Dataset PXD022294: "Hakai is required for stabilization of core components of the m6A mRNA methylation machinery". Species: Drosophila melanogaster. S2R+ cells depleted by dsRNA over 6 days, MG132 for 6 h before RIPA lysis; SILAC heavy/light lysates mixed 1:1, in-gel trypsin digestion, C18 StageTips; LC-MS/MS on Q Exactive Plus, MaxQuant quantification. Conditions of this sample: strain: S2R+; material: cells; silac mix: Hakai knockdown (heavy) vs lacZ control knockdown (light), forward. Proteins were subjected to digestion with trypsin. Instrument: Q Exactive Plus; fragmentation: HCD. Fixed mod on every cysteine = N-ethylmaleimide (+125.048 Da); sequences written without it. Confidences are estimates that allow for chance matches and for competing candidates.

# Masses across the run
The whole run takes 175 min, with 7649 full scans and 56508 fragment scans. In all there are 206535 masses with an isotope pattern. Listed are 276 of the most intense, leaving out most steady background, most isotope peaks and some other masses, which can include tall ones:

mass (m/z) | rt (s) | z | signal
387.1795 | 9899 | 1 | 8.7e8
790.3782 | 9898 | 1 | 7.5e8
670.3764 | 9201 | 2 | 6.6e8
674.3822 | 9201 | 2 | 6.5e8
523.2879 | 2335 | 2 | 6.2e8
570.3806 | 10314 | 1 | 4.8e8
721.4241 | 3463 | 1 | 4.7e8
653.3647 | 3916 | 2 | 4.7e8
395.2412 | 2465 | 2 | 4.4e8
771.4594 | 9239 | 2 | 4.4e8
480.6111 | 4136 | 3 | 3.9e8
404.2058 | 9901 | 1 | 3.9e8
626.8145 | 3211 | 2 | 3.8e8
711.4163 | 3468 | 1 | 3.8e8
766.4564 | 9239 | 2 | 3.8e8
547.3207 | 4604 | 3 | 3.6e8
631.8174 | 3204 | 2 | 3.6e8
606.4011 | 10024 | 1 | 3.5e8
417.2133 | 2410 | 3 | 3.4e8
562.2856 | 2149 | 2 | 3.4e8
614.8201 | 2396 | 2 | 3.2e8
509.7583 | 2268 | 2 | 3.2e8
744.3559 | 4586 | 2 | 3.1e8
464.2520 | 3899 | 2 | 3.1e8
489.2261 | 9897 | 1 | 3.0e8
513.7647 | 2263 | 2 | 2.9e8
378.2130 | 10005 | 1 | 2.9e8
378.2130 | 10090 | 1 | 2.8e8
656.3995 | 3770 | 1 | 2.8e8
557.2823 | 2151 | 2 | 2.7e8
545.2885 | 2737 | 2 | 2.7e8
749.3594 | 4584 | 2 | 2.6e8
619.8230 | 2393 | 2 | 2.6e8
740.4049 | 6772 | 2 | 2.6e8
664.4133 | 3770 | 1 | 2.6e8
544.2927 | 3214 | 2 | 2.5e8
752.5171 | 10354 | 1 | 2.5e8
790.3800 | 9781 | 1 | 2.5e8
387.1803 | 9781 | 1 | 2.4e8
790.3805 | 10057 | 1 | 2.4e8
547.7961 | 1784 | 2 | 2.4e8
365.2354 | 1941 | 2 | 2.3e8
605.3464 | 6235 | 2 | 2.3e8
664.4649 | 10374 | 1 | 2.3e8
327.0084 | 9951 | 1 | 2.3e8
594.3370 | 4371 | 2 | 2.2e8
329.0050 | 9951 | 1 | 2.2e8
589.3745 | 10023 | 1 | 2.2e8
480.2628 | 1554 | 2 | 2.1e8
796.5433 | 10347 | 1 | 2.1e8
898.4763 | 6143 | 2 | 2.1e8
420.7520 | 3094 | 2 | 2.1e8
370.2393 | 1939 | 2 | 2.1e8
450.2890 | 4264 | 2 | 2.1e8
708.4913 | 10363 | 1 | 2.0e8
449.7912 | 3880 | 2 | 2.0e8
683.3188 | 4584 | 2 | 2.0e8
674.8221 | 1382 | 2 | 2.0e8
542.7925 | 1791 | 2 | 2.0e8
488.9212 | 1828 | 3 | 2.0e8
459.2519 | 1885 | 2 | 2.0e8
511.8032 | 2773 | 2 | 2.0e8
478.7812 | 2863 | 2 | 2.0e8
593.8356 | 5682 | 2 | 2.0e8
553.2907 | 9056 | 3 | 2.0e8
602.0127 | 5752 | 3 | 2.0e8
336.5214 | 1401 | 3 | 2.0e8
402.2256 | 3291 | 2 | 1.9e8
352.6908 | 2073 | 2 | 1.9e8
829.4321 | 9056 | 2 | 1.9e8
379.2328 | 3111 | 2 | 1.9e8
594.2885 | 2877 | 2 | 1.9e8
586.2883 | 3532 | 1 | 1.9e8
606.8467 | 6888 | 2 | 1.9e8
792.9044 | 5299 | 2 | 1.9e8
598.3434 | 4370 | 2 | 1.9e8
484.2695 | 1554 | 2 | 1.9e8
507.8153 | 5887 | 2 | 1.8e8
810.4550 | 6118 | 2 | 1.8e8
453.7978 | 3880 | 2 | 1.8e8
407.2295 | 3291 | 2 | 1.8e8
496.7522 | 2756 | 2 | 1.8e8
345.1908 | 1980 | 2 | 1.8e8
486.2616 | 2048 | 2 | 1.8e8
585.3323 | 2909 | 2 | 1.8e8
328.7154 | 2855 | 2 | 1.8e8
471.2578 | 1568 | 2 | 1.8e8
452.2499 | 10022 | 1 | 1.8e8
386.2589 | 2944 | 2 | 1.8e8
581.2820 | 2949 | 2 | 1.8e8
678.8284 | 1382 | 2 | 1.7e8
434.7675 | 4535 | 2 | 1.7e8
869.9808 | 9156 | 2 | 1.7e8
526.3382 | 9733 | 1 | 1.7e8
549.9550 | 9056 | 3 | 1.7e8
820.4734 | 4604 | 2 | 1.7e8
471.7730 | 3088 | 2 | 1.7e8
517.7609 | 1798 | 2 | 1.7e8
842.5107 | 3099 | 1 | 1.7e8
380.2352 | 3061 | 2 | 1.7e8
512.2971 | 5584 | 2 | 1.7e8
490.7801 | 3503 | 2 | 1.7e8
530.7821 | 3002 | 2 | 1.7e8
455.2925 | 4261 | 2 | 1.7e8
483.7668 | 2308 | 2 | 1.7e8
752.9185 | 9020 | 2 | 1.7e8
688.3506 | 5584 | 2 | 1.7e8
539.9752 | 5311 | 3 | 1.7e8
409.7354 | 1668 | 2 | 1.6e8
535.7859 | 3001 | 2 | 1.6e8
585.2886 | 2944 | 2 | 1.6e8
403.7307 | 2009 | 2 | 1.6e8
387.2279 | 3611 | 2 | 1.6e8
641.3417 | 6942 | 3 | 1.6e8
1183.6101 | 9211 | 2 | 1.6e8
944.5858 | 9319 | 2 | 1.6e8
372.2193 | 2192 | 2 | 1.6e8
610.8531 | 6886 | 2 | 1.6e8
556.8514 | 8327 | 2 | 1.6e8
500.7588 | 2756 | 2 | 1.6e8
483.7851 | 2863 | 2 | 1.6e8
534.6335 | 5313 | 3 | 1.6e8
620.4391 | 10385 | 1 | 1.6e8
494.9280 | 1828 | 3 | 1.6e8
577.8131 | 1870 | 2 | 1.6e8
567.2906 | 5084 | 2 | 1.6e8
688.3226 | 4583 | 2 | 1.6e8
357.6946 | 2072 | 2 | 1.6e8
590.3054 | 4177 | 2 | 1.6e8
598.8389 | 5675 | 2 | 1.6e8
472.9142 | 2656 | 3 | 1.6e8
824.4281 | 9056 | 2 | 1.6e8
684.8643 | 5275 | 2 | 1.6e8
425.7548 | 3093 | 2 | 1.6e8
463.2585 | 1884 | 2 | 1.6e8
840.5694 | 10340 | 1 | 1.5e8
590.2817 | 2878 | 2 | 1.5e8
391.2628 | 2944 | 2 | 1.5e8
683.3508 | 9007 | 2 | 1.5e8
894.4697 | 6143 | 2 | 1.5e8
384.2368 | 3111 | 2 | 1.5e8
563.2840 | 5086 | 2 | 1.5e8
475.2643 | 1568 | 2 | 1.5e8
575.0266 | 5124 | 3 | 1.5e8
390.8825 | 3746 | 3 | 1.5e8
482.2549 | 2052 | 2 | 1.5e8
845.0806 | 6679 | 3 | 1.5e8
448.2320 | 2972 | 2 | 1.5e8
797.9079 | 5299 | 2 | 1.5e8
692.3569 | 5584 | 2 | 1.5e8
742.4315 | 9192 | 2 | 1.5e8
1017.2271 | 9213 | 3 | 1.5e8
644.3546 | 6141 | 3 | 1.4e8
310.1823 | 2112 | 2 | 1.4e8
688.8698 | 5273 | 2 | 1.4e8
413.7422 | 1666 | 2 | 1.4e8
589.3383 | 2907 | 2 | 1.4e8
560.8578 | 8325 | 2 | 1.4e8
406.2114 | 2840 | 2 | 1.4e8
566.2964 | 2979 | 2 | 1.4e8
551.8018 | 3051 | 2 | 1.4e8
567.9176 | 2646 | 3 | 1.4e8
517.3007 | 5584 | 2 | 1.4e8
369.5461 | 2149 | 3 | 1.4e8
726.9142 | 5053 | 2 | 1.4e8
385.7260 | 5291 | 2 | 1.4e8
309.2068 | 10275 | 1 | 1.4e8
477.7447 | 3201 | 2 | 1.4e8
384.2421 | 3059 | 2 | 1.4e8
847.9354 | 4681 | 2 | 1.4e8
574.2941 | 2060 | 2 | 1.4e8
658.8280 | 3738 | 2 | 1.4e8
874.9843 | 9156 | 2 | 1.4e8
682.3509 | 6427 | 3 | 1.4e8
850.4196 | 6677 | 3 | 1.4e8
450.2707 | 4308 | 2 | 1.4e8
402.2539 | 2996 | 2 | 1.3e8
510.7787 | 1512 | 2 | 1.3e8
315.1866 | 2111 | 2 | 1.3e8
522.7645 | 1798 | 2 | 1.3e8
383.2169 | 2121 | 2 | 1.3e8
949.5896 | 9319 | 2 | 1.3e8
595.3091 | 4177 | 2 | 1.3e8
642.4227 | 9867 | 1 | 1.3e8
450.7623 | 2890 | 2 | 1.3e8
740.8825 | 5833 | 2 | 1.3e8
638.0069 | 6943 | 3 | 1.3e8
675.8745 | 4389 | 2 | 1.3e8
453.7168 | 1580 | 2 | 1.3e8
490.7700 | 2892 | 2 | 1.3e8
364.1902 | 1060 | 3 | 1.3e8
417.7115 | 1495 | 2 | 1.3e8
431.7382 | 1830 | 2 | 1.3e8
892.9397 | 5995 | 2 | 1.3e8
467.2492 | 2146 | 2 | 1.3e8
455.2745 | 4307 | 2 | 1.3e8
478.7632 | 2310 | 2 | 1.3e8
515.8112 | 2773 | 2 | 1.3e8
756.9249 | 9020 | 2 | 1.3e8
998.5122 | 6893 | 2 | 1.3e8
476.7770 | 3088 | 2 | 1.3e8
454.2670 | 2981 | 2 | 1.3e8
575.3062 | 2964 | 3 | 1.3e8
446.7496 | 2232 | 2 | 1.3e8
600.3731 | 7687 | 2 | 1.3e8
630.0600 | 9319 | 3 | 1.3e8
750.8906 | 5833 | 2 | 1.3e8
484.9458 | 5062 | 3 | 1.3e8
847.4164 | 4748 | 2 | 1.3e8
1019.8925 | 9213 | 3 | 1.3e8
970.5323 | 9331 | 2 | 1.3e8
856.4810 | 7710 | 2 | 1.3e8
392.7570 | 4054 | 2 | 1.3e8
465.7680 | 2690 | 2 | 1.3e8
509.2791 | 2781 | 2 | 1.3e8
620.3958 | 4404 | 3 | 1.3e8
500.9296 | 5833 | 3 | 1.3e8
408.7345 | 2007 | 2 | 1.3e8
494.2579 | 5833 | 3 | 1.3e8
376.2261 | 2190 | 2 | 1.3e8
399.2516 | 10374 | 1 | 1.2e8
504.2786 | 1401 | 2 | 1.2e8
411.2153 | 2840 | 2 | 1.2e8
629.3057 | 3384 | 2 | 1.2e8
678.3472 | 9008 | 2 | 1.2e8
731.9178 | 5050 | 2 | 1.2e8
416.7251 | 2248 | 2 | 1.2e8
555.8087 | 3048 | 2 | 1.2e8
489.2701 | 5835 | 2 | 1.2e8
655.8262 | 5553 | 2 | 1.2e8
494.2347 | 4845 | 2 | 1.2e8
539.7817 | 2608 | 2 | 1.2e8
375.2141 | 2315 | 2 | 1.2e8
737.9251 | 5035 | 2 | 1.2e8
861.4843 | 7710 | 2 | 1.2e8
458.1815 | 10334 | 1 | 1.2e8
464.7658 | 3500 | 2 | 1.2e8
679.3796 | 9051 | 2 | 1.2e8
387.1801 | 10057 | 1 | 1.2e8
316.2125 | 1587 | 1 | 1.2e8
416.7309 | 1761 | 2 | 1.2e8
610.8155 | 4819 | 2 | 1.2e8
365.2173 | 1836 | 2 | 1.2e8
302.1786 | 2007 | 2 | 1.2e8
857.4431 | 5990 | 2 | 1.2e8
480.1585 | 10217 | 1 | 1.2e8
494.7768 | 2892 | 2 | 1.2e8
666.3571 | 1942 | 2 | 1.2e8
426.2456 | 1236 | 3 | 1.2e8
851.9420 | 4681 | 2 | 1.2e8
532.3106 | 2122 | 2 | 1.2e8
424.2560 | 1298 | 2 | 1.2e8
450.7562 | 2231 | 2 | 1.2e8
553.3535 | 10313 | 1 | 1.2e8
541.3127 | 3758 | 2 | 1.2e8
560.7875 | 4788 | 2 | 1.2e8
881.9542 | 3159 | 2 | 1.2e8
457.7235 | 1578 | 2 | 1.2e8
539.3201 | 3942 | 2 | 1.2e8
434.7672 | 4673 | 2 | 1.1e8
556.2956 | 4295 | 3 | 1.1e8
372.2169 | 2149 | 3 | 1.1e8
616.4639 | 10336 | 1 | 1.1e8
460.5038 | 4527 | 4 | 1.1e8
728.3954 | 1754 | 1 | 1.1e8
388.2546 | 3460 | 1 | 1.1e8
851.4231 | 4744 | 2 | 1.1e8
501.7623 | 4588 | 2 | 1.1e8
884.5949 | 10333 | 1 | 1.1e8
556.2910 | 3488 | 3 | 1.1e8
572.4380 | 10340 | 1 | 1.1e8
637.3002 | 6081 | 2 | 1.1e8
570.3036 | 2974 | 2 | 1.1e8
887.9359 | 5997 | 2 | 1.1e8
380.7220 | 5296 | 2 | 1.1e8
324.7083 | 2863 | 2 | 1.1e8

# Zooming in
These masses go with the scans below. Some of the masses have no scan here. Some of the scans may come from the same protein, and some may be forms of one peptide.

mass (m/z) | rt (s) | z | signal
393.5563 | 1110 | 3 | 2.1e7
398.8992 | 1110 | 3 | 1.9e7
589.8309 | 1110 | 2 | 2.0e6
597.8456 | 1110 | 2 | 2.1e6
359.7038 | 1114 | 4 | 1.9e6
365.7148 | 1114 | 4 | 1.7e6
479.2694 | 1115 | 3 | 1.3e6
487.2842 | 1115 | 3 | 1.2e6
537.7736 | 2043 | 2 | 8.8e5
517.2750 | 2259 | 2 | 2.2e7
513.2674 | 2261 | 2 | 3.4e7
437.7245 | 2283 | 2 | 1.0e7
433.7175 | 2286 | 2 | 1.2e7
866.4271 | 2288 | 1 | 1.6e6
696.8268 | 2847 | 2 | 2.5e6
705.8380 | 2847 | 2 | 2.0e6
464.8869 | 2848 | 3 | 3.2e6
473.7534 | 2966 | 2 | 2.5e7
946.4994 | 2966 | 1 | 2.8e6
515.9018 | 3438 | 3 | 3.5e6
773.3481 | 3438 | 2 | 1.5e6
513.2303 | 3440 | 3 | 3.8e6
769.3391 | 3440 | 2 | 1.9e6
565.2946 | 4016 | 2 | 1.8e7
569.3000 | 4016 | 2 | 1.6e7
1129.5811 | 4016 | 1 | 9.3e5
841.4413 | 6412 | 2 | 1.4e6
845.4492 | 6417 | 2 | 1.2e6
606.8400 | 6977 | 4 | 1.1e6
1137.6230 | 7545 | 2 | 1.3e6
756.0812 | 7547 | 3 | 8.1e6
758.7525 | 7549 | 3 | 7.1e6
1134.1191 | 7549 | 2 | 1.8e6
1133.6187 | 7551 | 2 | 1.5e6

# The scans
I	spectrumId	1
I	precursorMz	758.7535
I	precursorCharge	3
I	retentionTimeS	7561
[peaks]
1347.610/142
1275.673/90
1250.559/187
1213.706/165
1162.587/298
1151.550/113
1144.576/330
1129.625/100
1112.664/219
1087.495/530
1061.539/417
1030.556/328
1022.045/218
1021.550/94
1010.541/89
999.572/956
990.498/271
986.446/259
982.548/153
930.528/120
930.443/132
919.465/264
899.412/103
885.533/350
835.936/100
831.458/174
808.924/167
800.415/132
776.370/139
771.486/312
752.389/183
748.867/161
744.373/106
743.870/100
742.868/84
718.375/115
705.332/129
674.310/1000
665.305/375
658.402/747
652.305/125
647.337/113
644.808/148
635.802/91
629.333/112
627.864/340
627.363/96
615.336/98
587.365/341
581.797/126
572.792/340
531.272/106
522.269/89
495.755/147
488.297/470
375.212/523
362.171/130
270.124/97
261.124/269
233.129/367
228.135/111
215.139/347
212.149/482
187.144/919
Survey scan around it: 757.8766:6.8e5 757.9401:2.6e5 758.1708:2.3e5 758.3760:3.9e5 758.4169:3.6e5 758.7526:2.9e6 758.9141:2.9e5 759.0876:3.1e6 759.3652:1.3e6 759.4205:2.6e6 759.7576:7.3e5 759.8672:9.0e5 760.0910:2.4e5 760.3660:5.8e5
Possible peptides:
  TLGENHPAVAATLNNLAVLYGK[+8.0142]	99%
Protein: Kinesin light chain (Klc, P46824)
Fragment ions:
212.149  y2
375.212  y3
488.297  y4
587.365  y5
658.402  y6
771.486  y7
885.533  y8
999.572  y9
1112.664  y10
1213.706  y11
1030.556  y20++
215.139  b2
652.305  b6
919.465  b9
990.498  b10
495.755  b10++
1061.539  b11
531.272  b11++
1162.587  b12
581.797  b12++
1275.673  b13
752.389  b15++
808.924  b16++
982.548  y9-NH3
1021.550  y20-H2O++
1022.045  y20-NH3++
522.269  b11-H2O++
1144.576  b12-H2O
572.792  b12-H2O++
629.333  b13-H2O++
743.870  b15-NH3++
800.415  b16-NH3++
835.936  b17-NH3++
187.144  a2
228.135  internal LN
744.373  b15-NH3++ isotope

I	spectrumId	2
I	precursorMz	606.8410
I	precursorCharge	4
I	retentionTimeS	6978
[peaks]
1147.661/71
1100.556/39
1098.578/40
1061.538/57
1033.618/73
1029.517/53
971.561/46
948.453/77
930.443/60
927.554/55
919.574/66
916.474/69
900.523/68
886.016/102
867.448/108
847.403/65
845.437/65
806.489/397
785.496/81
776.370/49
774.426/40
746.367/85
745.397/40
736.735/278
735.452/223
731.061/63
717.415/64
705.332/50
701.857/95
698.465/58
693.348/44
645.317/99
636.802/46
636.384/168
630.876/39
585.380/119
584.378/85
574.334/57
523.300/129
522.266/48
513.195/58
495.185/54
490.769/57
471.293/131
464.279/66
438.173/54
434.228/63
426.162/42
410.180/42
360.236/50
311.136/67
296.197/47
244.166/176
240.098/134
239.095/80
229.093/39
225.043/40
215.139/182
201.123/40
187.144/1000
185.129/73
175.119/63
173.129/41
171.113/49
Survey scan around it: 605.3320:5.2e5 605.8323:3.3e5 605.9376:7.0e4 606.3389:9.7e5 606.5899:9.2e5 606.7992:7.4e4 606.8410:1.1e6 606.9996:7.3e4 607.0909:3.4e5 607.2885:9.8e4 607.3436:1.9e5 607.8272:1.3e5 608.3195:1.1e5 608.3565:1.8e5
Possible peptides:
  TLGENHPAVAATLNNLAVLYGKR via the M+2 peak	99%
Protein: Kinesin light chain (Klc, P46824)
Fragment ions:
175.119  y1
360.236  y3
523.300  y4
636.384  y5
735.452  y6
806.489  y7
919.574  y8
1033.618  y9
1147.661  y10
574.334  y10++
630.876  y11++
886.016  y17++
736.735  y21+++
774.426  y22+++
215.139  b2
1061.538  b11
522.266  b11-H2O++
187.144  a2
244.166  a3
171.113  internal LG
185.129  internal LA
229.093  internal NN
438.173  internal GENH

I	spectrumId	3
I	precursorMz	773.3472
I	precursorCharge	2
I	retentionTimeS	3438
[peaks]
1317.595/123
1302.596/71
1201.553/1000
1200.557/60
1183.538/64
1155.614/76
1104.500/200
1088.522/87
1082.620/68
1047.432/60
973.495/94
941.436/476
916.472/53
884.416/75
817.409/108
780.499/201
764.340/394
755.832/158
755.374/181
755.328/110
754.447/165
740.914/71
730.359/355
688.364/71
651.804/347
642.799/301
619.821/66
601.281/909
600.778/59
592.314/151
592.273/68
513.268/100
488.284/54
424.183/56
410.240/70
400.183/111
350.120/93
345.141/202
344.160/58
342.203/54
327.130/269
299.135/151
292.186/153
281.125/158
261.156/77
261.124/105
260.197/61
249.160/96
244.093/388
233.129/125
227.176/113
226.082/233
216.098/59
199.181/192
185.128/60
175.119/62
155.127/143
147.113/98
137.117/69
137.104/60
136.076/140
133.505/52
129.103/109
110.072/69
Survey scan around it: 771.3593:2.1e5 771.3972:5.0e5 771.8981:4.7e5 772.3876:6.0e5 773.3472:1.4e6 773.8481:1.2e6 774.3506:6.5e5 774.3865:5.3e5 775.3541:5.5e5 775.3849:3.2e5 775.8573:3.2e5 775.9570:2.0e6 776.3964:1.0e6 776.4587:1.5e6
Possible peptides:
  ENTPYGEYGGWHK[+8.0142]	99%
Protein: Kinesin light chain (Klc, P46824)
Fragment ions:
155.127  y1
292.186  y2
592.314  y5
755.374  y6
884.416  y7
941.436  y8
1104.500  y9
1201.553  y10
601.281  y10++
1302.596  y11
651.804  y11++
244.093  b2
345.141  b3
137.117  y1-H2O
1183.538  y10-H2O
592.273  y10-H2O++
642.799  y11-H2O++
226.082  b2-H2O
327.130  b3-H2O
424.183  b4-H2O
216.098  a2
764.340  parent-H2O++
233.129  internal PY-CO
261.124  internal PY
110.072  H immonium
136.076  Y immonium

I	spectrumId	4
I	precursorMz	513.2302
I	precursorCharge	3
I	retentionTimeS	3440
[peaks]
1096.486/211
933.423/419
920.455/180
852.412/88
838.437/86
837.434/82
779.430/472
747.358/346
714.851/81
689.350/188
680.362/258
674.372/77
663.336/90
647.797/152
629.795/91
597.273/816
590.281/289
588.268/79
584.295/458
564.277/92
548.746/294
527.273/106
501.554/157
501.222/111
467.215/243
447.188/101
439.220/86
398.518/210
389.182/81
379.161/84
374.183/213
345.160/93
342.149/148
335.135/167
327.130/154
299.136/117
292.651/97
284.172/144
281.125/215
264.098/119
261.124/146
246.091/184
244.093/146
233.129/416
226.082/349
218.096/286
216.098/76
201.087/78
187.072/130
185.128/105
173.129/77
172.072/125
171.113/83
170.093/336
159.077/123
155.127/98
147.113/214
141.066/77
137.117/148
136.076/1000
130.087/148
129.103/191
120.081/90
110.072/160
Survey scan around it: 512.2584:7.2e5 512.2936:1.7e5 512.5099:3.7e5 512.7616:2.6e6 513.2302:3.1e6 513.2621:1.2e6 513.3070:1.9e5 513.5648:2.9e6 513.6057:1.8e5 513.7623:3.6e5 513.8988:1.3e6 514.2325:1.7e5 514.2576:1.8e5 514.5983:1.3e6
Compared with scan 3, the neutral mass is about 8.01 Da lighter. Shared peaks include that scan's b2. Moved by the same mass: that scan's y1 to 147.113, y2 to 284.172, y5 to 584.295, y6 to 747.358, y8 to 933.423.
Possible peptides:
  ENTPYGEYGGWHK	99%
Protein: Kinesin light chain (Klc, P46824)
Fragment ions:
147.113  y1
284.172  y2
527.273  y4
584.295  y5
292.651  y5++
747.358  y6
374.183  y6++
933.423  y8
467.215  y8++
1096.486  y9
548.746  y9++
597.273  y10++
398.518  y10+++
647.797  y11++
244.093  b2
129.103  y1-H2O
130.087  y1-NH3
588.268  y10-H2O++
226.082  b2-H2O
327.130  b3-H2O
216.098  a2
159.077  internal GE-CO
187.072  internal GE
233.129  internal PY-CO
261.124  internal PY
447.188  internal PYGE
110.072  H immonium
136.076  Y immonium
Likely also present: NMVQLYEK [z=2] - b2 246.091, b3 345.160, y3 439.220, y5 680.362, y6 779.430

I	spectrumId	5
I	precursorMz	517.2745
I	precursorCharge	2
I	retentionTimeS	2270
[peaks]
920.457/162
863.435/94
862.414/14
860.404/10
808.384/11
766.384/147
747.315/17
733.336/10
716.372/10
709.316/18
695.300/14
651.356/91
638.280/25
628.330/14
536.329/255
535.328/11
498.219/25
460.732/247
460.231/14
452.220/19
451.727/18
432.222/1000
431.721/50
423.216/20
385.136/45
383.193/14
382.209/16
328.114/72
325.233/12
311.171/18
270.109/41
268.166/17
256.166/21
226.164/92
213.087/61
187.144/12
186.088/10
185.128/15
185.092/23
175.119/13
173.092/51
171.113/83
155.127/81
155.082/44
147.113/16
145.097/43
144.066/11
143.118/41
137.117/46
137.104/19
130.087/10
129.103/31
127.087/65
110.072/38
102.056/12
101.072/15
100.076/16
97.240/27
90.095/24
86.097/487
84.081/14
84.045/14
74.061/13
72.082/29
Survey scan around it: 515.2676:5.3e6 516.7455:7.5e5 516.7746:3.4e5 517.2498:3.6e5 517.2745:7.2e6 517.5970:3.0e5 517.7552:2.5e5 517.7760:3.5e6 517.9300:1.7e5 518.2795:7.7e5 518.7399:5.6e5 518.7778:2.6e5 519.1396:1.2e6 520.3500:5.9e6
Possible peptides:
  LGPDDPNVAK[+8.0142]	99%
Protein: Kinesin light chain (Klc, P46824)
Fragment ions:
155.127  y1
226.164  y2
325.233  y3
536.329  y5
651.356  y6
766.384  y7
863.435  y8
432.222  y8++
920.457  y9
460.732  y9++
171.113  b2
268.166  b3
383.193  b4
498.219  b5
709.316  b7
808.384  b8
137.117  y1-H2O
423.216  y8-H2O++
451.727  y9-H2O++
452.220  y9-NH3++
143.118  a2
127.087  internal GP-CO
155.082  internal GP
185.092  internal PD-CO
213.087  internal PD
270.109  internal GPD
311.171  internal PNV
328.114  internal PDD
382.209  internal PNVA
385.136  internal GPDD
638.280  internal PDDPNV
72.082  V immonium
86.097  L/I immonium

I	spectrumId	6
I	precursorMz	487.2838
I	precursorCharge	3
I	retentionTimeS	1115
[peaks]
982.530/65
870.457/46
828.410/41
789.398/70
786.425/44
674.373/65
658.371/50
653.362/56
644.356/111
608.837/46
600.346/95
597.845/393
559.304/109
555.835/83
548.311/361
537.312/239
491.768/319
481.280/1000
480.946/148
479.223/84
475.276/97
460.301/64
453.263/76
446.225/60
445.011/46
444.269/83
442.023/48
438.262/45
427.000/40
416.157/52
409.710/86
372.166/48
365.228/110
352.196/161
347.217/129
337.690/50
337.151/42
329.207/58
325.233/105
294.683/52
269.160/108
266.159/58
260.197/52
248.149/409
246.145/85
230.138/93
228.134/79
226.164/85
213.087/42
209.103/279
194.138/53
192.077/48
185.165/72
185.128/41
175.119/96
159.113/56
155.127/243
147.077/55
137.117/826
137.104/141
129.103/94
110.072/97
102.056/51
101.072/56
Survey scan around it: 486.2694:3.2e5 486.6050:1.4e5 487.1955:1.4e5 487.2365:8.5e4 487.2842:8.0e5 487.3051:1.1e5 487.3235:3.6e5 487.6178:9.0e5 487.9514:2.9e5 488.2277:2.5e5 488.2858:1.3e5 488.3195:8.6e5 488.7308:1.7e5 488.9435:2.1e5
Possible peptides:
  EK[+8.0142]VLGK[+8.0142]DHPDVAK[+8.0142]	99%
Protein: Kinesin light chain (Klc, P46824)
Fragment ions:
155.127  y1
226.164  y2
325.233  y3
537.312  y5
269.160  y5++
674.373  y6
337.690  y6++
789.398  y7
982.530  y9
491.768  y9++
548.311  y10++
597.845  y11++
444.269  y12+++
266.159  b2
365.228  b3
653.362  b12++
137.117  y1-H2O
248.149  b2-H2O
347.217  b3-H2O
460.301  b4-H2O
453.263  b8-H2O++
559.304  b10-H2O++
608.837  b11-H2O++
644.356  b12-H2O++
102.056  a1
481.280  parent-H2O+++
194.138  internal GK[+8.0142]
213.087  internal PD
446.225  internal GK[+8.0142]DH
110.072  H immonium

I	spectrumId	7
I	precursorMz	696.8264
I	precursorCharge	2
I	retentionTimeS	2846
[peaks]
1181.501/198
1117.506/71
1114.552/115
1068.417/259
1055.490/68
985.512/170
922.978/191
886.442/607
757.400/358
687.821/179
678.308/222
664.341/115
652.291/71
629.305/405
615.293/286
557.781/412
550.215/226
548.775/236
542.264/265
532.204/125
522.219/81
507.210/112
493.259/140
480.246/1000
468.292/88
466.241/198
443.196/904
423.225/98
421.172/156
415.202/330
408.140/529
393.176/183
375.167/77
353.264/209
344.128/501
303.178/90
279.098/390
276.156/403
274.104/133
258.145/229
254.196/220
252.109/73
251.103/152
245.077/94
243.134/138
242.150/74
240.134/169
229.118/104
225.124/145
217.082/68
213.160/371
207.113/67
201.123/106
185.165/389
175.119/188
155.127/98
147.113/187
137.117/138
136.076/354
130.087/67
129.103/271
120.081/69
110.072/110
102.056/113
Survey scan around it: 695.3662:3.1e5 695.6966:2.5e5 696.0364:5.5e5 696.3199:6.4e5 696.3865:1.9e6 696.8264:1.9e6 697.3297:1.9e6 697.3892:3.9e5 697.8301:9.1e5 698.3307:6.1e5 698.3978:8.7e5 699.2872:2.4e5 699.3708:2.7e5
Possible peptides:
  YDEVEKYYQR	99%
Protein: Kinesin light chain (Klc, P46824)
Fragment ions:
175.119  y1
303.178  y2
466.241  y3
629.305  y4
757.400  y5
886.442  y6
985.512  y7
493.259  y7++
1114.552  y8
557.781  y8++
615.293  y9++
279.098  b2
408.140  b3
507.210  b4
548.775  y8-H2O++
251.103  a2
687.821  parent-H2O++
102.056  E immonium
136.076  Y immonium

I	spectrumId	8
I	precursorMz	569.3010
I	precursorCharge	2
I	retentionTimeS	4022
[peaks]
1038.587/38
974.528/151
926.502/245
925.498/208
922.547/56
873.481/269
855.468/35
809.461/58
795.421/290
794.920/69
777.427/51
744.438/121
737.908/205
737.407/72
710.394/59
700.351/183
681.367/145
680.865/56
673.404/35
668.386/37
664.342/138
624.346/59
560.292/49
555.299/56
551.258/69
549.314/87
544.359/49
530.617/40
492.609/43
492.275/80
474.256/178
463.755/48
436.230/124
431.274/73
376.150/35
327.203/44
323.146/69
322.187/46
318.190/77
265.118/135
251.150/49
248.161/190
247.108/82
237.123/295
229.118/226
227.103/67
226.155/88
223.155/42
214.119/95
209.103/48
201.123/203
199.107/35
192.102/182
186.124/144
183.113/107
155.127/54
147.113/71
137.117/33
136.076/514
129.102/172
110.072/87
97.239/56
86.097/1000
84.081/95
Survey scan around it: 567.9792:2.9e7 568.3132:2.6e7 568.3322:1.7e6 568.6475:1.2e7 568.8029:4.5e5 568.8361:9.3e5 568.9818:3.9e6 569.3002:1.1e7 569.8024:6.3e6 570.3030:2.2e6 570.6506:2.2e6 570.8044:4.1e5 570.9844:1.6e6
Possible peptides:
  YTEAEILYK[+8.0142]	99%
Protein: Kinesin light chain (Klc, P46824)
Fragment ions:
155.127  y1
318.190  y2
431.274  y3
544.359  y4
673.404  y5
744.438  y6
873.481  y7
974.528  y8
265.118  b2
137.117  y1-H2O
855.468  y7-H2O
247.108  b2-H2O
376.150  b3-H2O
237.123  a2
560.292  parent-H2O++
86.097  L/I immonium
136.076  Y immonium

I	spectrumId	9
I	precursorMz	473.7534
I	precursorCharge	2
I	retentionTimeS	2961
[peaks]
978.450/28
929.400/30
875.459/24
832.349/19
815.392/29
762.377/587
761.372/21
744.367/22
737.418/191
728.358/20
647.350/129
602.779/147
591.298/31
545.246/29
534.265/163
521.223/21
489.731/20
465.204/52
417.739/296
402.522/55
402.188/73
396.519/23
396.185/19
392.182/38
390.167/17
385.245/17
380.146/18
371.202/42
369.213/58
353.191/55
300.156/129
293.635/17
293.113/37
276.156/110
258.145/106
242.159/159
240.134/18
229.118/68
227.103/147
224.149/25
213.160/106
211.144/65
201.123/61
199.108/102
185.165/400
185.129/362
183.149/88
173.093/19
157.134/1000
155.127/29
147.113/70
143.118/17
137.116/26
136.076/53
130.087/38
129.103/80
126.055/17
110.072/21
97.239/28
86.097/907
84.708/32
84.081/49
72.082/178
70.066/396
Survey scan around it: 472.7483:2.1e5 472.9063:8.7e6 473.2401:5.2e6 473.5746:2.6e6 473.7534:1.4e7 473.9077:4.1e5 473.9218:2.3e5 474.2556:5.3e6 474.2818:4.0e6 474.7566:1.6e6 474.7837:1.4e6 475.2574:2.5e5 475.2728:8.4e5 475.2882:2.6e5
Possible peptides:
  ALDIYESK[+8.0142]	99%
Protein: Kinesin light chain (Klc, P46824)
Fragment ions:
155.127  y1
242.159  y2
371.202  y3
534.265  y4
647.350  y5
762.377  y6
875.459  y7
185.129  b2
300.156  b3
137.116  y1-H2O
224.149  y2-H2O
353.191  y3-H2O
744.367  y6-H2O
157.134  a2
201.123  internal LD-CO
229.118  internal LD
293.113  internal YE
380.146  internal YES
392.182  internal DIY
521.223  internal DIYE
86.097  L/I immonium
136.076  Y immonium

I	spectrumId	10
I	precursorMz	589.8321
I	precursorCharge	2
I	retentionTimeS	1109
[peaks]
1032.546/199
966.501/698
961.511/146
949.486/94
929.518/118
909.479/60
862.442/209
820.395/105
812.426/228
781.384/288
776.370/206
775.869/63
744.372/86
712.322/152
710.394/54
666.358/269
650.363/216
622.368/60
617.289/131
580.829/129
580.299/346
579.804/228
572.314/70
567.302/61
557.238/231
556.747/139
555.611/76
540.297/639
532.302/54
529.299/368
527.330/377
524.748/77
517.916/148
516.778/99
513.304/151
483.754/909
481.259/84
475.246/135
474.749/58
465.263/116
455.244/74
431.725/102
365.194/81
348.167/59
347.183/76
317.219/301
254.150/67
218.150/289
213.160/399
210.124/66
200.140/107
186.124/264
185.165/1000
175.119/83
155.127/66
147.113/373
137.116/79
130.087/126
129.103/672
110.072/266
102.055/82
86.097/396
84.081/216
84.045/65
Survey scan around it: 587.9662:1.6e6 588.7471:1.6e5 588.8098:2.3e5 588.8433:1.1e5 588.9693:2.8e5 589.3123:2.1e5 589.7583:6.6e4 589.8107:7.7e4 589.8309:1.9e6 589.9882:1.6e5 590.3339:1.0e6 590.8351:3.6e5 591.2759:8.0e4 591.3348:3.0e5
Possible peptides:
  VLGKDHPDVAK	99%
Protein: Kinesin light chain (Klc, P46824)
Fragment ions:
147.113  y1
218.150  y2
317.219  y3
529.299  y5
666.358  y6
781.384  y7
909.479  y8
455.244  y8++
966.501  y9
483.754  y9++
540.297  y10++
213.160  b2
513.304  b5
650.363  b6
862.442  b8
431.725  b8++
961.511  b9
481.259  b9++
1032.546  b10
516.778  b10++
129.103  y1-H2O
130.087  y1-NH3
200.140  y2-H2O
474.749  y9-H2O++
475.246  y9-NH3++
185.165  a2
622.368  a6
580.829  parent-H2O++
186.124  internal GK
84.081  K-NH3 immonium
86.097  L/I immonium
110.072  H immonium

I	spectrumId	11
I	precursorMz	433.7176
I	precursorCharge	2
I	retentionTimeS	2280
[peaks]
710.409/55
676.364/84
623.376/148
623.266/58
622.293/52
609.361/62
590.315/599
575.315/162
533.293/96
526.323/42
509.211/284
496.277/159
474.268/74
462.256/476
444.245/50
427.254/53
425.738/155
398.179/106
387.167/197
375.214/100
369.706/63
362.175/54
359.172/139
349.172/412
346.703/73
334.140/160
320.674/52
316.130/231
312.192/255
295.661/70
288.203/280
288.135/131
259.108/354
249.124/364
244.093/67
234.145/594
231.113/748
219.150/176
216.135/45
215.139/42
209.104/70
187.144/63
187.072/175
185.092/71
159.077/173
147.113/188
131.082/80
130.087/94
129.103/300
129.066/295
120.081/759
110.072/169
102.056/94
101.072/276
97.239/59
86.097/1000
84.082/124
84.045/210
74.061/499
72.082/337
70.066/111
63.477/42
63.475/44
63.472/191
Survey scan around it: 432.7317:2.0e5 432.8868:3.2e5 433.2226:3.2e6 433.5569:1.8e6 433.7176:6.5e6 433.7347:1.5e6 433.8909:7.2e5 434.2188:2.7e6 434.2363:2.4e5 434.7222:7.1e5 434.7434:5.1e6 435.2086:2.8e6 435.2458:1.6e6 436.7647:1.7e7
Possible peptides:
  EFGAIDSK	99%
Protein: Kinesin light chain (Klc, P46824)
Fragment ions:
147.113  y1
234.145  y2
349.172  y3
462.256  y4
533.293  y5
590.315  y6
295.661  y6++
334.140  b3
129.103  y1-H2O
130.087  y1-NH3
216.135  y2-H2O
444.245  y4-H2O
259.108  b2-H2O
316.130  b3-H2O
387.167  b4-H2O
102.056  a1
249.124  a2
101.072  internal GA-CO
129.066  internal GA
84.045  E-H2O immonium
84.082  K-NH3 immonium
86.097  L/I immonium
120.081  F immonium

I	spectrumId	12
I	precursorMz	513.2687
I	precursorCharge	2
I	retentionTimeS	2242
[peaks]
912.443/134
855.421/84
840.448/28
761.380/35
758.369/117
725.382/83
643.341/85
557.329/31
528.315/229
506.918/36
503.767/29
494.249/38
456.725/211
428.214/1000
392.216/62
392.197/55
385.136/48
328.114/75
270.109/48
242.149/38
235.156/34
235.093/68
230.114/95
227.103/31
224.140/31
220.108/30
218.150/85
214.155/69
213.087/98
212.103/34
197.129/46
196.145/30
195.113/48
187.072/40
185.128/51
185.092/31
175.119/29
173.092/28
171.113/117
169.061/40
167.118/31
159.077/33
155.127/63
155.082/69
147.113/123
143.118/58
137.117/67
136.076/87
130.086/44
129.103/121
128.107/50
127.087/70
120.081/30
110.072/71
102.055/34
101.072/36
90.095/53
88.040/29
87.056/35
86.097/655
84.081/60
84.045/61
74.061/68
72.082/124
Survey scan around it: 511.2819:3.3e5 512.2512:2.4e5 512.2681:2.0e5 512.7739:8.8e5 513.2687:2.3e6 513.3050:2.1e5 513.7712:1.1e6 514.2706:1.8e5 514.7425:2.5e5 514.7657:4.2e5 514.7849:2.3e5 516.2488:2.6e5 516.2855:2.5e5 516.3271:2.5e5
Against scan 5, this peptide measures about 8.01 Da lighter. Recurring here: scan 5's b2. Moved by the same mass: that scan's y1 to 147.113, y2 to 218.150, y5 to 528.315, y6 to 643.341, y7 to 758.369.
Possible peptides:
  LGPDDPNVAK	99%
Protein: Kinesin light chain (Klc, P46824)
Fragment ions:
147.113  y1
218.150  y2
528.315  y5
643.341  y6
758.369  y7
855.421  y8
428.214  y8++
912.443  y9
456.725  y9++
171.113  b2
129.103  y1-H2O
130.086  y1-NH3
143.118  a2
127.087  internal GP-CO
155.082  internal GP
185.092  internal PD-CO
212.103  internal PN
213.087  internal PD
270.109  internal GPD
328.114  internal PDD
385.136  internal GPDD
72.082  V immonium
84.081  K-NH3 immonium
86.097  L/I immonium
87.056  N immonium
88.040  D immonium

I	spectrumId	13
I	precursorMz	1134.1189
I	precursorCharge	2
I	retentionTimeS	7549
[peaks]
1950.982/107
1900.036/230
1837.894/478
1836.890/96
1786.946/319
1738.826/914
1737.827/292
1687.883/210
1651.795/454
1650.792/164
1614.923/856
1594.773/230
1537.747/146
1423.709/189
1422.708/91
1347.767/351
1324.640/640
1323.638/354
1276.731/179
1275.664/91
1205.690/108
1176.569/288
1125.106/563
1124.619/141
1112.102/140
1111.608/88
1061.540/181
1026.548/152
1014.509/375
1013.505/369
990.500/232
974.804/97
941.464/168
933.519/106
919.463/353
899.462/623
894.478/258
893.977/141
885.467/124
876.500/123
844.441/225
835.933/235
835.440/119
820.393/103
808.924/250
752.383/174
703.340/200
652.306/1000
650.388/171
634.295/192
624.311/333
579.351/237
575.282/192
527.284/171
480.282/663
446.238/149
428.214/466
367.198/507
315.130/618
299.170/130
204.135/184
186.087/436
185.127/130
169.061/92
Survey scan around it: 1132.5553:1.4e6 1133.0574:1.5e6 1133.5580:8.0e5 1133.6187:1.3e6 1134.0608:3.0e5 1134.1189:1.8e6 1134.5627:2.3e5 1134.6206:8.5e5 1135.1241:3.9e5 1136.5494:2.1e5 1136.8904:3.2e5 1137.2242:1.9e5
Possible peptides:
  TLGENHPAVAATLNNLAVLYGK via the M+1 peak	99%
Protein: Kinesin light chain (Klc, P46824)
Fragment ions:
204.135  y2
367.198  y3
480.282  y4
579.351  y5
650.388  y6
1205.690  y11
1276.731  y12
1347.767  y13
1614.923  y16
876.500  y17++
933.519  y18++
1026.548  y20++
652.306  b6
820.393  b8
919.463  b9
990.500  b10
1061.540  b11
1275.664  b13
752.383  b15++
808.924  b16++
1687.883  b17
844.441  b17++
1786.946  b18
893.977  b18++
1900.036  b19
634.295  b6-H2O
835.440  b17-H2O++
835.933  b17-NH3++
885.467  b18-NH3++
624.311  a6
1124.619  parent-H2O++
1125.106  parent-NH3++
185.127  internal LA
299.170  internal NLA
894.478  b18++ isotope

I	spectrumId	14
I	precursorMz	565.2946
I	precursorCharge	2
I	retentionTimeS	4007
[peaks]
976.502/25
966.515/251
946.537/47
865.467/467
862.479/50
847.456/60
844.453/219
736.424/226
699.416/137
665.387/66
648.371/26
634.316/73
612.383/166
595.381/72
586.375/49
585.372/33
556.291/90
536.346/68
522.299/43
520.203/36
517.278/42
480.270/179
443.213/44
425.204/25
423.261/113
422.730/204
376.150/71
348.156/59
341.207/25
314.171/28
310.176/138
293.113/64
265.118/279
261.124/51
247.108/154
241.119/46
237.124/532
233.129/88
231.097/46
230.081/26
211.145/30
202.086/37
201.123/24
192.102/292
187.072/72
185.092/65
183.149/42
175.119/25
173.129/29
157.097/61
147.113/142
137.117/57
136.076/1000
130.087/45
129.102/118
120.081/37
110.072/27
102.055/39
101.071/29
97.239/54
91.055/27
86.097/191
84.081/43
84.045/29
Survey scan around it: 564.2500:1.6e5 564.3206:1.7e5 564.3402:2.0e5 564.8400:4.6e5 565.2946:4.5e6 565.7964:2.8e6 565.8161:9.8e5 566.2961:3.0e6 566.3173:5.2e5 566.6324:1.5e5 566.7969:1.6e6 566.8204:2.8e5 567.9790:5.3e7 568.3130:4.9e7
Against scan 8, this peptide measures about 8.01 Da lighter. Recurring here: scan 8's b2. Moved by the same mass: scan 8's y1 to 147.113, y2 to 310.176, y3 to 423.261, y4 to 536.346, y5 to 665.387.
Possible peptides:
  YTEAEILYK	99%
Protein: Kinesin light chain (Klc, P46824)
Fragment ions:
147.113  y1
310.176  y2
423.261  y3
536.346  y4
665.387  y5
736.424  y6
865.467  y7
966.515  y8
265.118  b2
129.102  y1-H2O
130.087  y1-NH3
847.456  y7-H2O
247.108  b2-H2O
376.150  b3-H2O
237.124  a2
556.291  parent-H2O++
231.097  internal TE
314.171  internal AEI
443.213  internal EAEI
84.045  E-H2O immonium
84.081  K-NH3 immonium
86.097  L/I immonium
102.055  E immonium
136.076  Y immonium

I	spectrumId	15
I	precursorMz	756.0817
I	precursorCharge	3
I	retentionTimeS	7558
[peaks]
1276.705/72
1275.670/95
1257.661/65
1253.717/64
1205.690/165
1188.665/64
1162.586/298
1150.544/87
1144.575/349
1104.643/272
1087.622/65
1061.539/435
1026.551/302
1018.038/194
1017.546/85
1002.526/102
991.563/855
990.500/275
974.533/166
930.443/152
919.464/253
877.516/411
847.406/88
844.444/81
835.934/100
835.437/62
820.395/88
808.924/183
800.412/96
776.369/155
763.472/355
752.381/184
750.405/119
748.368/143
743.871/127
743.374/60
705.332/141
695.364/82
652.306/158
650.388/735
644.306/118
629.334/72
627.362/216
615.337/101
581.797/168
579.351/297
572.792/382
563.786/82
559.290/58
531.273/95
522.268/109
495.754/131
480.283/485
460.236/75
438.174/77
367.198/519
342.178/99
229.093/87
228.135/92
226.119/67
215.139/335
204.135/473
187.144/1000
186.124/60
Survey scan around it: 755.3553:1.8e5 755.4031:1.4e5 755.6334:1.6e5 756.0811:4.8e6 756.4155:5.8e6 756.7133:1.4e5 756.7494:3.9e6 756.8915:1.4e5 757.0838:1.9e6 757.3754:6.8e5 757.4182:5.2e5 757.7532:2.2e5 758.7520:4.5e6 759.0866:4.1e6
Against scan 1, the neutral mass is about 8.02 Da lighter. The peaks in common include scan 1's b10++, b11, b11++, b12, b12++, b13, b15++ and b16++. Shifted by that mass: that scan's y2 to 204.135, y3 to 367.198, y4 to 480.283, y5 to 579.351, y6 to 650.388.
Possible peptides:
  TLGENHPAVAATLNNLAVLYGK	99%
Protein: Kinesin light chain (Klc, P46824)
Fragment ions:
204.135  y2
367.198  y3
480.283  y4
579.351  y5
650.388  y6
763.472  y7
877.516  y8
991.563  y9
1104.643  y10
1205.690  y11
1026.551  y20++
215.139  b2
652.306  b6
820.395  b8
919.464  b9
460.236  b9++
990.500  b10
495.754  b10++
1061.539  b11
531.273  b11++
1162.586  b12
581.797  b12++
1275.670  b13
695.364  b14++
752.381  b15++
808.924  b16++
844.444  b17++
186.124  y2-H2O
974.533  y9-NH3
1087.622  y10-NH3
1188.665  y11-NH3
1017.546  y20-H2O++
1018.038  y20-NH3++
522.268  b11-H2O++
1144.575  b12-H2O
572.792  b12-H2O++
1257.661  b13-H2O
629.334  b13-H2O++
743.374  b15-H2O++
743.871  b15-NH3++
800.412  b16-NH3++
835.437  b17-H2O++
835.934  b17-NH3++
187.144  a2
750.405  parent-NH3+++
228.135  internal LN
229.093  internal NN
342.178  internal LNN
438.174  internal GENH

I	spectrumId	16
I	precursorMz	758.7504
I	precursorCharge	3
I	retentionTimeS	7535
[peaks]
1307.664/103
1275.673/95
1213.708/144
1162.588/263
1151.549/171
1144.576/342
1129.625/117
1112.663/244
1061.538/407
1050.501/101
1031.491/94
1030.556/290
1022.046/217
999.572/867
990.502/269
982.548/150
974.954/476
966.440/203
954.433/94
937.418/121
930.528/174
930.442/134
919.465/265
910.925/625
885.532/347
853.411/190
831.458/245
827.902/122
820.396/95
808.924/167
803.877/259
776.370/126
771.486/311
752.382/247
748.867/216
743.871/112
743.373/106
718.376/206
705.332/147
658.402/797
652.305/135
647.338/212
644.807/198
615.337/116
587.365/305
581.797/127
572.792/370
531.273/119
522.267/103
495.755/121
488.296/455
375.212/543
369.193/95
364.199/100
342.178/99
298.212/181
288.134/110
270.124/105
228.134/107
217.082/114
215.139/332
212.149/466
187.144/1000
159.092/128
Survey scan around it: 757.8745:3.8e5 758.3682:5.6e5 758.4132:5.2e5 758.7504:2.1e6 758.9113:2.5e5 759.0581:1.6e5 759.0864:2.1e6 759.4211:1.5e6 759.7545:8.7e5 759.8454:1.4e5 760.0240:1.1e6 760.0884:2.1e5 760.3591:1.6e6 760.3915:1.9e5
The same precursor as scan 1 and at about the same time. Recurring here: scan 1's y5, y6, y7, y8, y9, y10, y11 and y20++.
Possible peptides:
  TLGENHPAVAATLNNLAVLYGK[+8.0142]	99%
Protein: Kinesin light chain (Klc, P46824)
Fragment ions:
212.149  y2
375.212  y3
488.296  y4
587.365  y5
658.402  y6
771.486  y7
885.532  y8
999.572  y9
1112.663  y10
1213.708  y11
1030.556  y20++
215.139  b2
652.305  b6
820.396  b8
919.465  b9
990.502  b10
495.755  b10++
1061.538  b11
531.273  b11++
1162.588  b12
581.797  b12++
1275.673  b13
752.382  b15++
808.924  b16++
982.548  y9-NH3
1022.046  y20-NH3++
522.267  b11-H2O++
1144.576  b12-H2O
572.792  b12-H2O++
743.373  b15-H2O++
743.871  b15-NH3++
187.144  a2
228.134  internal LN
342.178  internal LNN

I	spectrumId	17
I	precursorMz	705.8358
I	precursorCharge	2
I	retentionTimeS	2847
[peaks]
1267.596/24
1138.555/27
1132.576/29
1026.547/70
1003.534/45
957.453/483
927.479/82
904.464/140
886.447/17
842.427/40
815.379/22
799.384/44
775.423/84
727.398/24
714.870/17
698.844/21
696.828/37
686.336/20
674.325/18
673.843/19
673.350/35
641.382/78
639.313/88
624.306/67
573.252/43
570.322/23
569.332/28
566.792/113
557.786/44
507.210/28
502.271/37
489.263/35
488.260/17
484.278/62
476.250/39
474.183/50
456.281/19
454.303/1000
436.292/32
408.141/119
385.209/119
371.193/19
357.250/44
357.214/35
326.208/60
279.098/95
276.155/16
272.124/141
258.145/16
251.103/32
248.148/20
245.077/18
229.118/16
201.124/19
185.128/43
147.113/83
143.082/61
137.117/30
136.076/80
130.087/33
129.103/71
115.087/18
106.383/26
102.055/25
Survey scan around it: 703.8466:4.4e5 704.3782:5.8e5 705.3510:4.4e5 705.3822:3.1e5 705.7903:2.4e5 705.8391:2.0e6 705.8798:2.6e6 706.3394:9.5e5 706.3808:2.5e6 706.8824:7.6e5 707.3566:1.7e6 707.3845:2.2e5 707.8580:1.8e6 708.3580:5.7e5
Relative to scan 7, this peptide measures about 18.02 Da heavier. The peaks in common include scan 7's b2, b3 and b4. Shifted by that mass, divided by the ion's charge: that scan's y5 to 775.423, y6 to 904.464, y7 to 1003.534, y7++ to 502.271, y8 to 1132.576.
Possible peptides:
  YDEVEK[+8.0142]YYQR[+10.0083]	99%
Protein: Kinesin light chain (Klc, P46824)
Fragment ions:
185.128  y1
476.250  y3
639.313  y4
775.423  y5
904.464  y6
1003.534  y7
502.271  y7++
1132.576  y8
566.792  y8++
624.306  y9++
279.098  b2
408.141  b3
507.210  b4
886.447  y6-H2O
557.786  y8-H2O++
251.103  a2
696.828  parent-H2O++
102.055  E immonium
136.076  Y immonium

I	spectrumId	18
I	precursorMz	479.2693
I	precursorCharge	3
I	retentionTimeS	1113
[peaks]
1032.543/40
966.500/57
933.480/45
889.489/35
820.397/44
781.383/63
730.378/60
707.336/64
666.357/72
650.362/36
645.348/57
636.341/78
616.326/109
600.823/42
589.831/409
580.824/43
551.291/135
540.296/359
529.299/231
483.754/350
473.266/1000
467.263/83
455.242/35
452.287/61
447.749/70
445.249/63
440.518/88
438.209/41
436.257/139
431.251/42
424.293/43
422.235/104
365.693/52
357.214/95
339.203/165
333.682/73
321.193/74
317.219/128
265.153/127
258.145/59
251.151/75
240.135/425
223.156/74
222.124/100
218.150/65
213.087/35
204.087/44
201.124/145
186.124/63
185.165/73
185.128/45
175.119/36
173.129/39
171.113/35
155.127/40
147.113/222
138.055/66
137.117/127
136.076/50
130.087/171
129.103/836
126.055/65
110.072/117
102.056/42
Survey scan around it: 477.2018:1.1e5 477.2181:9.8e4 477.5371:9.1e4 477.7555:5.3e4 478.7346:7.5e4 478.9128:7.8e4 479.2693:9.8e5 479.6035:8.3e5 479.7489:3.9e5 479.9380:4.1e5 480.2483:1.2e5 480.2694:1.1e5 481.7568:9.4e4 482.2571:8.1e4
Against scan 10, the neutral mass is about 257.14 Da heavier. Recurring here: that scan's y3, y5, y6, y7, y8++, y9, y9++ and y10++. Shifted by that mass, divided by the ion's charge: scan 10's b10++ to 645.348 (b12++ here).
Possible peptides:
  EKVLGKDHPDVAK	99%
Protein: Kinesin light chain (Klc, P46824)
Fragment ions:
147.113  y1
218.150  y2
317.219  y3
529.299  y5
265.153  y5++
666.357  y6
333.682  y6++
781.383  y7
455.242  y8++
966.500  y9
483.754  y9++
540.296  y10++
589.831  y11++
436.257  y12+++
258.145  b2
357.214  b3
645.348  b12++
129.103  y1-H2O
130.087  y1-NH3
201.124  y2-NH3
580.824  y11-H2O++
240.135  b2-H2O
339.203  b3-H2O
452.287  b4-H2O
889.489  b8-H2O
445.249  b8-H2O++
551.291  b10-H2O++
600.823  b11-H2O++
636.341  b12-H2O++
102.056  a1
473.266  parent-H2O+++
171.113  internal LG
186.124  internal GK
213.087  internal PD
438.209  internal GKDH
110.072  H immonium

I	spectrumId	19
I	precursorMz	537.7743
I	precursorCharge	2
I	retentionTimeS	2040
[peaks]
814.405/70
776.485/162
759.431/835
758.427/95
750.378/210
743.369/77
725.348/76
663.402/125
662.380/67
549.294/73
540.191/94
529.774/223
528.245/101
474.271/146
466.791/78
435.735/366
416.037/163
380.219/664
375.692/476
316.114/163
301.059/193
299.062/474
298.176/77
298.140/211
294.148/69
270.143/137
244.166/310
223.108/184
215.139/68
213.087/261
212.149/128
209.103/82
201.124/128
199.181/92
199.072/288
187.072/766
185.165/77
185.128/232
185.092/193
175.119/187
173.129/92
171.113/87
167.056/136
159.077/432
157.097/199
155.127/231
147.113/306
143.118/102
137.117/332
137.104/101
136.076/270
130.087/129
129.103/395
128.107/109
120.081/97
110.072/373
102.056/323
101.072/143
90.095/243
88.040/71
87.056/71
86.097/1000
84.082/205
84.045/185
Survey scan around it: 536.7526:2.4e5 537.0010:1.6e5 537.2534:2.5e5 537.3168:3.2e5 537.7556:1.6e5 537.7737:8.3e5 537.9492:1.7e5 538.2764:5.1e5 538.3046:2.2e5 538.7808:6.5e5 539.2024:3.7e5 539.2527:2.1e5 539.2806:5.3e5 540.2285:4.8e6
Possible peptides:
  DAEPLCK[+8.0142]R[+10.0083]	99%
Protein: Kinesin light chain (Klc, P46824)
Fragment ions:
185.128  y1
549.294  y3
662.380  y4
759.431  y5
380.219  y5++
187.072  b2
316.114  b3
435.735  y6-H2O++
88.040  a1
159.077  a2
298.140  internal AEP
84.045  E-H2O immonium
86.097  L/I immonium
102.056  E immonium

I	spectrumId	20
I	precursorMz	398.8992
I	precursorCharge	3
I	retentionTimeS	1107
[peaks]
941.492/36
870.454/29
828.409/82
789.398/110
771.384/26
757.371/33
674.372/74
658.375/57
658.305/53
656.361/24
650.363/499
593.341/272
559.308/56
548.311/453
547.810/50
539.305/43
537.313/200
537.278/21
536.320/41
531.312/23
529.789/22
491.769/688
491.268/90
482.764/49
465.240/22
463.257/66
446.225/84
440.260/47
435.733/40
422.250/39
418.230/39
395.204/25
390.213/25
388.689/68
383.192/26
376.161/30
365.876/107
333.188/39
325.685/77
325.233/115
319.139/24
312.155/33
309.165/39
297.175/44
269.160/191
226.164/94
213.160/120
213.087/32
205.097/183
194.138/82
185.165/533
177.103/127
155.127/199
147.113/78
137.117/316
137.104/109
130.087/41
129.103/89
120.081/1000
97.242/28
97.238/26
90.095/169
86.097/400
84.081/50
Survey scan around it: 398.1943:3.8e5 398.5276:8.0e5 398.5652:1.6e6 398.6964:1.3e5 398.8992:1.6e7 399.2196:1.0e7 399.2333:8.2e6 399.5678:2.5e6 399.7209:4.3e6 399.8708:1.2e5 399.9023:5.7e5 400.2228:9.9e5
Compared with scan 10, the neutral mass is about 16.03 Da heavier. Recurring here: that scan's b2. Moved by the same mass, divided by the ion's charge: scan 10's y8++ to 463.257, y9++ to 491.769, y10++ to 548.311.
Possible peptides:
  VLGK[+8.0142]DHPDVAK[+8.0142]	99%
Protein: Kinesin light chain (Klc, P46824)
Fragment ions:
155.127  y1
226.164  y2
325.233  y3
440.260  y4
537.313  y5
269.160  y5++
674.372  y6
789.398  y7
395.204  y7++
463.257  y8++
491.769  y9++
548.311  y10++
365.876  y10+++
213.160  b2
658.375  b6
870.454  b8
435.733  b8++
137.117  y1-H2O
422.250  y4-H2O
656.361  y6-H2O
771.384  y7-H2O
482.764  y9-H2O++
539.305  y10-H2O++
185.165  a2
194.138  internal GK[+8.0142]
213.087  internal PD
309.165  internal GK[+8.0142]D
312.155  internal PDV
383.192  internal PDVA
446.225  internal GK[+8.0142]DH
86.097  L/I immonium

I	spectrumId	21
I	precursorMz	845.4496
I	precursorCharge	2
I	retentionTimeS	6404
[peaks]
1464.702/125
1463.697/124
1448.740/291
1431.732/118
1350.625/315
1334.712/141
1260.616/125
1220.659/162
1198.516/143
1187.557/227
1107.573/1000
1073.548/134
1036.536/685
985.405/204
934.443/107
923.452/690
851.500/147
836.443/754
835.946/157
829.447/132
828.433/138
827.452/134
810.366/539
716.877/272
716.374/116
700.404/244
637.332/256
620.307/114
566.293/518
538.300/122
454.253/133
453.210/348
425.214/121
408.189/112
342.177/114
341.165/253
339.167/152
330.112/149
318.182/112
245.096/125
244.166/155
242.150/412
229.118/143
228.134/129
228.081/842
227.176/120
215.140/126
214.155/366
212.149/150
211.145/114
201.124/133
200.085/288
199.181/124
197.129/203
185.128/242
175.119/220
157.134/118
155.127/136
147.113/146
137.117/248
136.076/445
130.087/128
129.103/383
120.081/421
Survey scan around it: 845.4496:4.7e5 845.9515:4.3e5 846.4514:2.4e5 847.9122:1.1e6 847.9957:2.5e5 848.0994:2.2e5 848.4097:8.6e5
Possible peptides:
  QLNNLALLCQNQGK[+8.0142]	99%
Protein: Kinesin light chain (Klc, P46824)
Fragment ions:
155.127  y1
212.149  y2
454.253  y4
810.366  y6
923.452  y7
1036.536  y8
1107.573  y9
1220.659  y10
1334.712  y11
1448.740  y12
242.150  b2
137.117  y1-H2O
339.167  b3-NH3
453.210  b4-NH3
566.293  b5-NH3
637.332  b6-NH3
214.155  a2
836.443  parent-H2O++
157.134  internal LA-CO
185.128  internal LA
199.181  internal LL-CO
227.176  internal LL
228.134  internal LN
342.177  internal LNN

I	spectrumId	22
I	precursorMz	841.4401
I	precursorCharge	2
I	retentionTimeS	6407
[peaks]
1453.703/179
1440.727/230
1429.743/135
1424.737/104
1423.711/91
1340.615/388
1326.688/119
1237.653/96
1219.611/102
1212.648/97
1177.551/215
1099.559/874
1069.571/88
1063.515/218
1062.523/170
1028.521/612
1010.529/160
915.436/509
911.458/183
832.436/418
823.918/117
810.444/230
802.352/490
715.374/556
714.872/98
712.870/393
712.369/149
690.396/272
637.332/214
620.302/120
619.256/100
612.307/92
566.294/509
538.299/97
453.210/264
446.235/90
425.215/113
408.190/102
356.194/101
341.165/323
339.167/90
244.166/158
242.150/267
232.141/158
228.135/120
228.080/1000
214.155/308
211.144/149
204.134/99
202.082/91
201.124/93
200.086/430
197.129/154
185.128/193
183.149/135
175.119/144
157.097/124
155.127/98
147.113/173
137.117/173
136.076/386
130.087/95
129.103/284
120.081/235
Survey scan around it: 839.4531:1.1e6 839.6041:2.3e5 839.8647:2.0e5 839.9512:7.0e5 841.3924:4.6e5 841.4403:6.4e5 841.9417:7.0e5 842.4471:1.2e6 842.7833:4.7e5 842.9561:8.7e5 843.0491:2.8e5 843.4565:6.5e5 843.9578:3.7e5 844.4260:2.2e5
Relative to scan 21, the neutral mass is about 8.02 Da lighter. The peaks in common include that scan's b2. Shifted by that mass: that scan's y1 to 147.113, y2 to 204.134, y4 to 446.235, y6 to 802.352, y7 to 915.436.
Possible peptides:
  QLNNLALLCQNQGK	99%
Protein: Kinesin light chain (Klc, P46824)
Fragment ions:
147.113  y1
204.134  y2
446.235  y4
802.352  y6
915.436  y7
1028.521  y8
1099.559  y9
1212.648  y10
1326.688  y11
1440.727  y12
242.150  b2
356.194  b3
129.103  y1-H2O
130.087  y1-NH3
1423.711  y12-NH3
339.167  b3-NH3
453.210  b4-NH3
566.294  b5-NH3
637.332  b6-NH3
1219.611  b10-NH3
214.155  a2
832.436  parent-H2O++

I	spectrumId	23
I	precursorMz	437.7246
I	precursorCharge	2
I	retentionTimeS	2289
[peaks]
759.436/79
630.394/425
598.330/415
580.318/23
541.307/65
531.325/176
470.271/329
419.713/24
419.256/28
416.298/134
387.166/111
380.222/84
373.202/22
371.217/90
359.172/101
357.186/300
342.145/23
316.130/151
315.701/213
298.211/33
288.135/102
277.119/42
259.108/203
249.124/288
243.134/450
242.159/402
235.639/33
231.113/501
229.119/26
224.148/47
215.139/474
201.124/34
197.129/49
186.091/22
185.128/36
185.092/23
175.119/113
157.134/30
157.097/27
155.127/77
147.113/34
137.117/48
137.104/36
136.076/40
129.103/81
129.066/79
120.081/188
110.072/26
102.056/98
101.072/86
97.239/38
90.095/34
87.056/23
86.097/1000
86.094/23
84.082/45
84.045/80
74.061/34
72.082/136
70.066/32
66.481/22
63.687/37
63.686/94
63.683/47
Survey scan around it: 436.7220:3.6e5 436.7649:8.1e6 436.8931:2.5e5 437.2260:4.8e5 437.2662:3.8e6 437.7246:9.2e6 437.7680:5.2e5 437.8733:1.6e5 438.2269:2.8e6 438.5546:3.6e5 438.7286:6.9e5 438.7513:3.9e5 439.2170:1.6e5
Relative to scan 11, this peptide measures about 8.01 Da heavier. Moved by the same mass: that scan's y1 to 155.127, y2 to 242.159, y3 to 357.186, y4 to 470.271, y5 to 541.307.
Possible peptides:
  EFGAIDSK[+8.0142]	99%
Protein: Kinesin light chain (Klc, P46824)
Fragment ions:
155.127  y1
242.159  y2
357.186  y3
470.271  y4
235.639  y4++
541.307  y5
598.330  y6
373.202  y7++
277.119  b2
137.117  y1-H2O
224.148  y2-H2O
580.318  y6-H2O
259.108  b2-H2O
316.130  b3-H2O
387.166  b4-H2O
102.056  a1
249.124  a2
101.072  internal GA-CO
129.066  internal GA
157.134  internal AI-CO
185.128  internal AI
201.124  internal ID-CO
229.119  internal ID
84.045  E-H2O immonium
86.097  L/I immonium
120.081  F immonium

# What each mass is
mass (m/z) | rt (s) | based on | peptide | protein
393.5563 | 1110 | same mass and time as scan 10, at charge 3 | VLGKDHPDVAK | Klc
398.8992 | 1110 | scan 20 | VLGK[+8.0142]DHPDVAK[+8.0142] | Klc
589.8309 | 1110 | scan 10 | VLGKDHPDVAK | Klc
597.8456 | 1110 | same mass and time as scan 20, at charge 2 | VLGK[+8.0142]DHPDVAK[+8.0142] | Klc
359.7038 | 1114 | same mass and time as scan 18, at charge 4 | EKVLGKDHPDVAK | Klc
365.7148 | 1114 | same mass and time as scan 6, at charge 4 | EK[+8.0142]VLGK[+8.0142]DHPDVAK[+8.0142] | Klc
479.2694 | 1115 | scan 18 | EKVLGKDHPDVAK | Klc
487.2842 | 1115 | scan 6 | EK[+8.0142]VLGK[+8.0142]DHPDVAK[+8.0142] | Klc
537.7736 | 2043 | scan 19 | DAEPLCK[+8.0142]R[+10.0083] | Klc
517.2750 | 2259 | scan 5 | LGPDDPNVAK[+8.0142] | Klc
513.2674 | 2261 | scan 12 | LGPDDPNVAK | Klc
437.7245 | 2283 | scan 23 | EFGAIDSK[+8.0142] | Klc
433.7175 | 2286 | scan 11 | EFGAIDSK | Klc
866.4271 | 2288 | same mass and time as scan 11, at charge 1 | EFGAIDSK | Klc
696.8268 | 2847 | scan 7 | YDEVEKYYQR | Klc
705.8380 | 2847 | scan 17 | YDEVEK[+8.0142]YYQR[+10.0083] | Klc
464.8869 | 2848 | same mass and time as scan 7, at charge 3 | YDEVEKYYQR | Klc
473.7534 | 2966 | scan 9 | ALDIYESK[+8.0142] | Klc
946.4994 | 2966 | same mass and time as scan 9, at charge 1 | ALDIYESK[+8.0142] | Klc
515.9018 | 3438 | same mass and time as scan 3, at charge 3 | ENTPYGEYGGWHK[+8.0142] | Klc
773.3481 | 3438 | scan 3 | ENTPYGEYGGWHK[+8.0142] | Klc
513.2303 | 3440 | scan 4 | ENTPYGEYGGWHK | Klc
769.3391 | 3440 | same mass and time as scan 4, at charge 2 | ENTPYGEYGGWHK | Klc
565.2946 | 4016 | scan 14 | YTEAEILYK | Klc
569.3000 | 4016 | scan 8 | YTEAEILYK[+8.0142] | Klc
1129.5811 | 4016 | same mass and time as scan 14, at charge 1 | YTEAEILYK | Klc
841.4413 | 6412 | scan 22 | QLNNLALLCQNQGK | Klc
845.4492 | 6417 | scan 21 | QLNNLALLCQNQGK[+8.0142] | Klc
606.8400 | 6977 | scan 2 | TLGENHPAVAATLNNLAVLYGKR via the M+2 peak | Klc
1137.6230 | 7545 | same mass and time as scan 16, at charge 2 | TLGENHPAVAATLNNLAVLYGK[+8.0142] | Klc
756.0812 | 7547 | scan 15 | TLGENHPAVAATLNNLAVLYGK | Klc
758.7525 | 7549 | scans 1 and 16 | TLGENHPAVAATLNNLAVLYGK[+8.0142] | Klc
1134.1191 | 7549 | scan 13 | TLGENHPAVAATLNNLAVLYGK via the M+1 peak | Klc
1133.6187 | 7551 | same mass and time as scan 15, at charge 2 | TLGENHPAVAATLNNLAVLYGK | Klc

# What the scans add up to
- Scans 1, 2, 3, 4, 5, 6, 7, 8, 9, 10, 11, 12, 13, 14, 15, 16, 17, 18, 19, 20, 21, 22 and 23: 12 peptides of Kinesin light chain (Klc, P46824). These scans cover residues 261-283, 288-295, 301-355, 370-378, 388-395 and 415-427 of its 508 residues.